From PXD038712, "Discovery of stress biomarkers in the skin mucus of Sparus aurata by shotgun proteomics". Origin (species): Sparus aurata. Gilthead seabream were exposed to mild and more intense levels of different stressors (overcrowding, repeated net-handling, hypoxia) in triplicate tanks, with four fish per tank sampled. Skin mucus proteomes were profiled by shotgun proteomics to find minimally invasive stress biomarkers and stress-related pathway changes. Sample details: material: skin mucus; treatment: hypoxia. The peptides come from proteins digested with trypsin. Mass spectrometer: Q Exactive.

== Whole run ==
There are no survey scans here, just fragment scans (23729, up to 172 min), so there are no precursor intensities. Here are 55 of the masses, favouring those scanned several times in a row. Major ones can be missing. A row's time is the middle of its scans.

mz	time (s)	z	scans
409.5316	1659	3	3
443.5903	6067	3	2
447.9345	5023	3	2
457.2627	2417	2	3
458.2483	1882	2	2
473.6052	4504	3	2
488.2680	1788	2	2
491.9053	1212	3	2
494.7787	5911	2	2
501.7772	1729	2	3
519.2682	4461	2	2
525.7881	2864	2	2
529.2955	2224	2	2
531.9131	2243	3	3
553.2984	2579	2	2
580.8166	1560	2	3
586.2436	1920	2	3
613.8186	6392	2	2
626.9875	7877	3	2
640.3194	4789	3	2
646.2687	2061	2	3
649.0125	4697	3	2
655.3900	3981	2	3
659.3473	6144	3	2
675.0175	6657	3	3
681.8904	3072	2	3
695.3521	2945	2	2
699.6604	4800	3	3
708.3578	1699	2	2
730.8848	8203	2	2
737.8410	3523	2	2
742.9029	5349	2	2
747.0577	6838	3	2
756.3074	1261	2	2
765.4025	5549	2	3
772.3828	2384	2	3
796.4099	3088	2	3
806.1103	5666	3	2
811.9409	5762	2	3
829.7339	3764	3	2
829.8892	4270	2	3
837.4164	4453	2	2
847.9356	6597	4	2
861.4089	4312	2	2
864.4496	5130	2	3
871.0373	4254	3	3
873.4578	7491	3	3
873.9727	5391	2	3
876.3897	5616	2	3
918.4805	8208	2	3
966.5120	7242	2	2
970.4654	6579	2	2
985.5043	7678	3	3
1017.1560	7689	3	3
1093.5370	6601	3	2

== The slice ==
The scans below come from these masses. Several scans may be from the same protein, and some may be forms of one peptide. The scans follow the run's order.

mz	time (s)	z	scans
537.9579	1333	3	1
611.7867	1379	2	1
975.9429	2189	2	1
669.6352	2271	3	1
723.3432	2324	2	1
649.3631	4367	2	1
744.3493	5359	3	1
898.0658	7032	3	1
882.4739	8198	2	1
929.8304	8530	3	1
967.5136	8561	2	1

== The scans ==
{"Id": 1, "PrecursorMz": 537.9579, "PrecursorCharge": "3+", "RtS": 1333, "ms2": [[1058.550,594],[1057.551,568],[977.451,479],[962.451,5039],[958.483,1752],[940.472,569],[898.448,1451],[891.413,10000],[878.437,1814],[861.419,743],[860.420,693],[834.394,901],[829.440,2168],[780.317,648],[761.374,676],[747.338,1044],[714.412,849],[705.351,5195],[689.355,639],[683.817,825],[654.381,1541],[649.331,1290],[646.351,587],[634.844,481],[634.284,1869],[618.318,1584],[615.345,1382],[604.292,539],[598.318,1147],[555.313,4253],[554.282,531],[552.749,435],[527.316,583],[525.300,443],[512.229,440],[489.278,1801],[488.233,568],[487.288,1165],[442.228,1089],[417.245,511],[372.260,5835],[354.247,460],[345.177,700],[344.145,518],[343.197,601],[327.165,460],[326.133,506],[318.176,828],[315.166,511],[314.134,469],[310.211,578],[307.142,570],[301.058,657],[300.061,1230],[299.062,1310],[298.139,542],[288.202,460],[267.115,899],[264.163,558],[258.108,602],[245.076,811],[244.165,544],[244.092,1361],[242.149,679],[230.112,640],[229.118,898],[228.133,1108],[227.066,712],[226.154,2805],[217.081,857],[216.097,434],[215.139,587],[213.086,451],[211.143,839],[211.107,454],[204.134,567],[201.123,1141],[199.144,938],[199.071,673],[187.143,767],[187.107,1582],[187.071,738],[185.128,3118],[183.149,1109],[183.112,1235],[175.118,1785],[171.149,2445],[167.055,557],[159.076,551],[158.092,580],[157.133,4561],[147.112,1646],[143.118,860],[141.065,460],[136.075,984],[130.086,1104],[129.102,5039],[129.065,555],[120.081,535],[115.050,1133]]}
Candidates: {"KSEPIVEDVQDPKK": "99%"}
From: Regulator of chromosome condensation 1 (RCC1, A0A671W5U6)
Annotation:
129.102: y1-H2O+
130.086: y1-NH3+
147.112: y1+
310.211: internal-PIV
314.134: internal-SEP
326.133: internal-VED-H2O
327.165: b3-H2O+
344.145: internal-VED
345.177: b3+
354.247: y3-H2O+
372.260: y3+
442.228: b4+
487.288: y4+
527.316: a5+
554.282: b10-H2O++
555.313: b5+
598.318: y5-NH3+
615.345: y5+
654.381: b6+
714.412: y6+
829.440: y7+
898.448: b8+
940.472: y8-H2O+
958.483: y8+
1057.551: y9+
1058.550: y9+ isotope
Apparently also in the isolation window: LAGESESNLR, 2+, precursor 538.27. Ions: y1+ 175.118, b2+ 185.128, b3+ 242.149, y2+ 288.202, y4+ 489.278, y5+ 618.318, y6+ 705.351, y7+ 834.394, y8+ 891.413, y9+ 962.451

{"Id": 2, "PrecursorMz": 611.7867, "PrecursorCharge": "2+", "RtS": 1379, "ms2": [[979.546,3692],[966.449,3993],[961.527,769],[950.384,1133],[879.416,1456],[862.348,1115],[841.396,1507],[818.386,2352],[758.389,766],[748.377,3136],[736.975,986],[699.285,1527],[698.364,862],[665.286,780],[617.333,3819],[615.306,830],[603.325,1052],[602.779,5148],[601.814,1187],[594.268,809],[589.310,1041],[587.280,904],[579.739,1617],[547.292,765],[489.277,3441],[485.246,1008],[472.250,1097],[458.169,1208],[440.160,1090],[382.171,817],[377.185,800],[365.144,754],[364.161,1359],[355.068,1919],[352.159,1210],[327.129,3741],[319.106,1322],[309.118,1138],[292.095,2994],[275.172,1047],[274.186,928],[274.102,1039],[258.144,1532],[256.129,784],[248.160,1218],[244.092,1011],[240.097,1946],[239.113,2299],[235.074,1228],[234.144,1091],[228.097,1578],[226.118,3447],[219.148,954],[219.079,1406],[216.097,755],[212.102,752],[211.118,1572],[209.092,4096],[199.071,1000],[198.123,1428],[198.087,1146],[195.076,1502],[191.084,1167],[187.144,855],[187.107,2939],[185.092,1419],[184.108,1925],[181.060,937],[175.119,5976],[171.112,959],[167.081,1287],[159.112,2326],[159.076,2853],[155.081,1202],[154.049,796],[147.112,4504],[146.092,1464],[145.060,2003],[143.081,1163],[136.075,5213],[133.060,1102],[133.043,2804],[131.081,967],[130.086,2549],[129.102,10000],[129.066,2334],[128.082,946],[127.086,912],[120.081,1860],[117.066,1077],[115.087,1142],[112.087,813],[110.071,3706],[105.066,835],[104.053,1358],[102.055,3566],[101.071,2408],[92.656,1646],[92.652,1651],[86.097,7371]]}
Candidates: {"QQSMMQSQVR": "99%"}
From: LIM and SH3 domain protein 1 (LASP1, A0A671W8L0)
Annotation:
101.071: a1+
104.053: immonium M
112.087: immonium R-NH3
175.119: y1+
239.113: b2-H2O+
240.097: b2-NH3+
274.186: y2+
327.129: b3-NH3+
458.169: b4-NH3+
472.250: y4-NH3+
489.277: y4+
602.779: p-H2O++
617.333: y5+
748.377: y6+
879.416: y7+
966.449: y8+

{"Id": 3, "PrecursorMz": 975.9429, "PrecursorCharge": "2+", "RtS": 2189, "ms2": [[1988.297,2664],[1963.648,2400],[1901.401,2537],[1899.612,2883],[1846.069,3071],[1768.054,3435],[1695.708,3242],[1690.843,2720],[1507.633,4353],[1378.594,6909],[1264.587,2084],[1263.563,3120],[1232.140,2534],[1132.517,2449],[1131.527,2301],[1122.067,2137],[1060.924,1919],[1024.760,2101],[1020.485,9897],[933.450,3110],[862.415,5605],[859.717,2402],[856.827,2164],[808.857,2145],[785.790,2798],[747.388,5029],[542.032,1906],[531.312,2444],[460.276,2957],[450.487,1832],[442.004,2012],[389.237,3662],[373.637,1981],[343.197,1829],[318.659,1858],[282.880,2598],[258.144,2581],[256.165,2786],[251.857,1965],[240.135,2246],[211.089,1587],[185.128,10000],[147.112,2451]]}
Candidates: {"LAASTEDDQSADSEAAIEK": "99%"}
From: Kinesin family member 13B (KIF13B, A0A671XLT9)
Annotation:
147.112: y1+
185.128: b2+
256.165: b3+
258.144: y2-H2O+
343.197: b4+
389.237: y3+
460.276: y4+
531.312: y5+
747.388: y7+
862.415: y8+
933.450: y9+
1020.485: y10+
1131.527: y11-NH3+
1263.563: y12+
1378.594: y13+
1507.633: y14+
1695.708: y16+

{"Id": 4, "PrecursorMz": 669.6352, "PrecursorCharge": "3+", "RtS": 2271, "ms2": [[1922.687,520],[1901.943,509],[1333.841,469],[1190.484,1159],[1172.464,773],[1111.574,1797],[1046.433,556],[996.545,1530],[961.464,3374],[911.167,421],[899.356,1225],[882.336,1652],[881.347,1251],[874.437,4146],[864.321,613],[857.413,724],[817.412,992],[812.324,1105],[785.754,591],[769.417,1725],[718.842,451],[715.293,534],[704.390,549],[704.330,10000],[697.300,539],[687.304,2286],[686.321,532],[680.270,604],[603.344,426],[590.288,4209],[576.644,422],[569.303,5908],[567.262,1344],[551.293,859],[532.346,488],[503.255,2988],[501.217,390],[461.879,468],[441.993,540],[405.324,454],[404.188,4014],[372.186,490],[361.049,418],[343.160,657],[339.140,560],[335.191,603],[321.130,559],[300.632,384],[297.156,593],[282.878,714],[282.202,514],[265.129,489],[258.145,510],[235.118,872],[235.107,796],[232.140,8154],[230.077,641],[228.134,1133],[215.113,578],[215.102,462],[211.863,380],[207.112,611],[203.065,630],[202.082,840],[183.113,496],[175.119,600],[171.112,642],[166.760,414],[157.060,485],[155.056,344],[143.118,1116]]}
Candidates: {"NSHNR[Deamidated]SDSFSGINSVGDGR": "99%"}
From: glutamine--fructose-6-phosphate transaminase (isomerizing) (GFPT2, A0A671WFI5)
Annotation:
143.118: internal-GI-CO
171.112: internal-GI
175.119: y1+
202.082: b2+
203.065: internal-SD
207.112: internal-SF-CO
215.113: y2-NH3+
228.134: internal-IN
230.077: internal-GDG
232.140: y2+
235.107: internal-SF
258.145: internal-SGI
321.130: b3-H2O+
339.140: b3+
372.186: internal-SGIN
404.188: y4+
503.255: y5+
590.288: y6+
680.270: b6-NH3+
686.321: y7-H2O+
687.304: y7-NH3+
697.300: b6+
704.330: y7+
812.324: b7+
817.412: y8+
857.413: y9-NH3+
874.437: y9+
881.347: b8-H2O+
882.336: b8-NH3+
899.356: b8+
961.464: y10+
1046.433: b9+
1172.464: b11-H2O+
1190.484: b11+

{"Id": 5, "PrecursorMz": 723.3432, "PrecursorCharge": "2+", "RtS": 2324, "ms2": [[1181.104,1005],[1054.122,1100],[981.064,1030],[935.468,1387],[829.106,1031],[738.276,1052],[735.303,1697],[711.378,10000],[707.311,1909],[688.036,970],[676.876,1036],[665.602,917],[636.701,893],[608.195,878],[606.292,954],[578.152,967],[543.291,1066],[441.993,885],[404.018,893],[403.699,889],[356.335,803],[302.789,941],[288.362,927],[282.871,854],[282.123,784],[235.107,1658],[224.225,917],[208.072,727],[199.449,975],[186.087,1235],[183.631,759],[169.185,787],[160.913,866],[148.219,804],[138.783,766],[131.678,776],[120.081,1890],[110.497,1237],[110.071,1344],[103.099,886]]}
Candidates: {"SFFESHPAPAAER": "90%"}
From: Aminopeptidase (NPEPPS, A0A671TTU8)
Annotation:
110.071: immonium H
120.081: immonium F
235.107: b2+
543.291: y5+
606.292: y11++
707.311: a6+
711.378: y7+
735.303: b6+
935.468: y9+

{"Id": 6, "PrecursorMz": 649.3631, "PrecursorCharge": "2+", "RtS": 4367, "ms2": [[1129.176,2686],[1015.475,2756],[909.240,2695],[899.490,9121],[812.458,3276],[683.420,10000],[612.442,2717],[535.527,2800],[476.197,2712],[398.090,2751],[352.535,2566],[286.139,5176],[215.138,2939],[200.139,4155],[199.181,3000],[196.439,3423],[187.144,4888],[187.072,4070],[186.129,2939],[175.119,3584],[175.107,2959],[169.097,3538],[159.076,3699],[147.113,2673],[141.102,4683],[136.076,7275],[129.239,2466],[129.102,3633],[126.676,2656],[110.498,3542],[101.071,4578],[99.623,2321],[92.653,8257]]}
Candidates: {"DAVLSEPAIQVR": "90%"}
From: Kinesin family member 13B (KIF13B, A0A671XLT9)
Annotation:
101.071: immonium Q
159.076: a2+
175.119: y1+
187.072: b2+
286.139: b3+
683.420: y6+
812.458: y7+
899.490: y8+

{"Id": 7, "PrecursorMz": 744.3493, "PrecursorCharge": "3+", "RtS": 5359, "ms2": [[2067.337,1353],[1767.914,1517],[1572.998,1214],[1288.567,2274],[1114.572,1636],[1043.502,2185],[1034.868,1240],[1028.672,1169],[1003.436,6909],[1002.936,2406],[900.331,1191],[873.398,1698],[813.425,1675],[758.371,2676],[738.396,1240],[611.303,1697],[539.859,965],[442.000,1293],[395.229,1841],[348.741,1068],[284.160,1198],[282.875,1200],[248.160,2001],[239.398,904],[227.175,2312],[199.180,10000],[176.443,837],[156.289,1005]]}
Candidates: {"IISSGDQDKDEGLDFSEFTK": "90%"}
From: Solute carrier family 25 member 24 (slc25a24, A0A671YTJ7)
Annotation:
199.180: a2+
227.175: b2+
248.160: y2+
395.229: y3+
611.303: y5+
758.371: y6+
873.398: y7+
1002.936: y18++
1043.502: y9+

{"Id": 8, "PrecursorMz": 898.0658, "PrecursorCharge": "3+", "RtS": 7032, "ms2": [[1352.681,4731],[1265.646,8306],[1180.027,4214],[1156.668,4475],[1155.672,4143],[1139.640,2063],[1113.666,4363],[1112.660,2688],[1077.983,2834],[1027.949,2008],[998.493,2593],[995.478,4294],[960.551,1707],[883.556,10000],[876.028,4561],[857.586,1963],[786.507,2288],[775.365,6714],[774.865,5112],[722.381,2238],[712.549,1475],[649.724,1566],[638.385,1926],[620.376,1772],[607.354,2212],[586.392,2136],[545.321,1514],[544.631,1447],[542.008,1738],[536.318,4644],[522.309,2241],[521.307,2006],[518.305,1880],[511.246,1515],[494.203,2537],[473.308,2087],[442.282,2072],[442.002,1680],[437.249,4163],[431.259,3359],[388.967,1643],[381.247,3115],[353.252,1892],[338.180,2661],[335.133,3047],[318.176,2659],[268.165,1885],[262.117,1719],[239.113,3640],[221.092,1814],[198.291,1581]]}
Candidates: {"NGYGFVEFDDPRDADDAVYDLNGK": "60%"}
From: RRM domain-containing protein (A0A671Z320), if the peptide is right
Annotation:
318.176: y3+
335.133: b3+
431.259: y4+
774.865: y14++
775.365: y14++ isotope
1027.949: y18++
Apparently also in the isolation window: HTVVVADTGDFNAIDEYKPQDATTNPSLILAAAK, 4+, precursor 897.21. Ions: b2+ 239.113, b3+ 338.180, b4+ 437.249, y5+ 473.308, b5+ 536.318, y6+ 586.392, b6+ 607.354, b7+ 722.381, y8+ 786.507, y9+ 883.556, b10+ 995.478

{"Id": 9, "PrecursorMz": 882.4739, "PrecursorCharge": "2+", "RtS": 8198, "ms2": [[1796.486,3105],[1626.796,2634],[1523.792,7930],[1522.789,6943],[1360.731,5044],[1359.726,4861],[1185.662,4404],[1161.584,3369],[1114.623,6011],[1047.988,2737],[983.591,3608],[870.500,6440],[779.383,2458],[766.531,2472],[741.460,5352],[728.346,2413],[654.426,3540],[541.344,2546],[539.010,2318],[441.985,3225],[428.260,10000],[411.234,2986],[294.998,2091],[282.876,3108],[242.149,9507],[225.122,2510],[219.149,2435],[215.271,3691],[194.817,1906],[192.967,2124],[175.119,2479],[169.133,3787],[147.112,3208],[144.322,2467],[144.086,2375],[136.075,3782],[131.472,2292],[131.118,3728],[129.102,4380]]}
Candidates: {"IQYSSAMLESLLPGVR": "99%"}
From: Aminopeptidase (NPEPPS, A0A671TTU8)
Annotation:
136.075: immonium Y
175.119: y1+
225.122: b2-NH3+
242.149: b2+
411.234: y4-NH3+
428.260: y4+
541.344: y5+
654.426: y6+
741.460: y7+
870.500: y8+
983.591: y9+
1114.623: y10+
1185.662: y11+
1359.726: y13+
1360.731: y13+ isotope
1522.789: y14+
1523.792: y14+ isotope

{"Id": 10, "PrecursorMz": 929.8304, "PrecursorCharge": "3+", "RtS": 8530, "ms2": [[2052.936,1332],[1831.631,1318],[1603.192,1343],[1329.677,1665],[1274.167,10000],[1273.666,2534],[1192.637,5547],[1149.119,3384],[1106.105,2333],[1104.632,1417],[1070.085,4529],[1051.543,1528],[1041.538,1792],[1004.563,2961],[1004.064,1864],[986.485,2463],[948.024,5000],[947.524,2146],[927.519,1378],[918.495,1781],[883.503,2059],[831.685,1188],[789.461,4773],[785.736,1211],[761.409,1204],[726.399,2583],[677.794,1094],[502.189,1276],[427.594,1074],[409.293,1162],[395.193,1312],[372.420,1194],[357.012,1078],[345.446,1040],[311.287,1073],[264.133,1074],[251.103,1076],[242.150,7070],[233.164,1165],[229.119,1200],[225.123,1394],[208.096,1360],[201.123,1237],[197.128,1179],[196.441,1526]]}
Candidates: {"IQYSSAMLESLLPGVRDLSLQPVDR": "60%"}
From: Aminopeptidase (NPEPPS, A0A671TTU8), if the peptide is right
Annotation:
225.123: b2-NH3+
242.150: b2+
726.399: y13++
927.519: y8+
947.524: y17++
1004.064: y18++
1004.563: y18++ isotope
1273.666: y23++

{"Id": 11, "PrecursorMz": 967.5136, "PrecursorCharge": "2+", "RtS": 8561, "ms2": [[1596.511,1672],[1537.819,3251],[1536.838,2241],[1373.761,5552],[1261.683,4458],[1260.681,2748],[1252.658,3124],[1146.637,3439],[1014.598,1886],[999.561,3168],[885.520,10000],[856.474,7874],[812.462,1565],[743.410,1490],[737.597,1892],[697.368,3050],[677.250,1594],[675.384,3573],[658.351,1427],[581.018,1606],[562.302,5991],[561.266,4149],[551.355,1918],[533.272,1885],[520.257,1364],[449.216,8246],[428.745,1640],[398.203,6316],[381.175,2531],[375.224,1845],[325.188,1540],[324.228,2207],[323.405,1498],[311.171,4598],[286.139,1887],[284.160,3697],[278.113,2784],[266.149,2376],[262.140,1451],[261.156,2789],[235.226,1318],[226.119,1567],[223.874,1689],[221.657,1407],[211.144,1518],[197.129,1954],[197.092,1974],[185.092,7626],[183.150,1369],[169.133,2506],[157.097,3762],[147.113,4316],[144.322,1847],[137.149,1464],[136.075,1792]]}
Candidates: {"SPVNYLNFNPLLLGMNK": "99%"}
From: Lymphocyte antigen 75 (LY75, A0A671XYD7)
Annotation:
136.075: immonium Y
147.113: y1+
157.097: a2+
169.133: internal-PV-CO
183.150: internal-PL-CO
185.092: b2+
197.129: internal-PV
211.144: internal-PL
261.156: y2+
266.149: b3-H2O+
278.113: internal-NY
284.160: b3+
311.171: internal-PVN
324.228: internal-PLL
325.188: internal-NPL
381.175: b4-NH3+
398.203: b4+
449.216: y4+
533.272: a5+
561.266: b5+
562.302: y5+
675.384: y6+
885.520: y8+
999.561: y9+
1146.637: y10+
1260.681: y11+
1373.761: y12+

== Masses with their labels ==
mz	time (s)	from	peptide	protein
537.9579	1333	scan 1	KSEPIVEDVQDPKK	RCC1
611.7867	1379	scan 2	QQSMMQSQVR	LASP1
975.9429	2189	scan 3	LAASTEDDQSADSEAAIEK	KIF13B
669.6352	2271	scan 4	NSHNR[Deamidated]SDSFSGINSVGDGR	GFPT2
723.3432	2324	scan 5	SFFESHPAPAAER	NPEPPS
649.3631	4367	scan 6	DAVLSEPAIQVR	KIF13B
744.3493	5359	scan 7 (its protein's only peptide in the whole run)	IISSGDQDKDEGLDFSEFTK	slc25a24 (rests on one peptide)
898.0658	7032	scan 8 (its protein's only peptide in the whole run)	NGYGFVEFDDPRDADDAVYDLNGK (uncertain)	RRM domain-containing protein (A0A671Z320), if the peptide is right (rests on one peptide)
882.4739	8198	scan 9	IQYSSAMLESLLPGVR	NPEPPS
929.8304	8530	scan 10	IQYSSAMLESLLPGVRDLSLQPVDR (uncertain)	NPEPPS, if the peptide is right
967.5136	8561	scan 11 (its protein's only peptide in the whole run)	SPVNYLNFNPLLLGMNK	LY75 (rests on one peptide)

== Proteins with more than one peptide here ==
- Scans 3 and 6: 2 peptides of Kinesin family member 13B (KIF13B, A0A671XLT9). These scans cover residues 744-755 and 1336-1354 of its 2050 residues.
- Scans 5 and 9: 2 peptides of Aminopeptidase (NPEPPS, A0A671TTU8). These scans cover residues 613-628 and 892-904 of its 939 residues. Scan 10 may belong here too.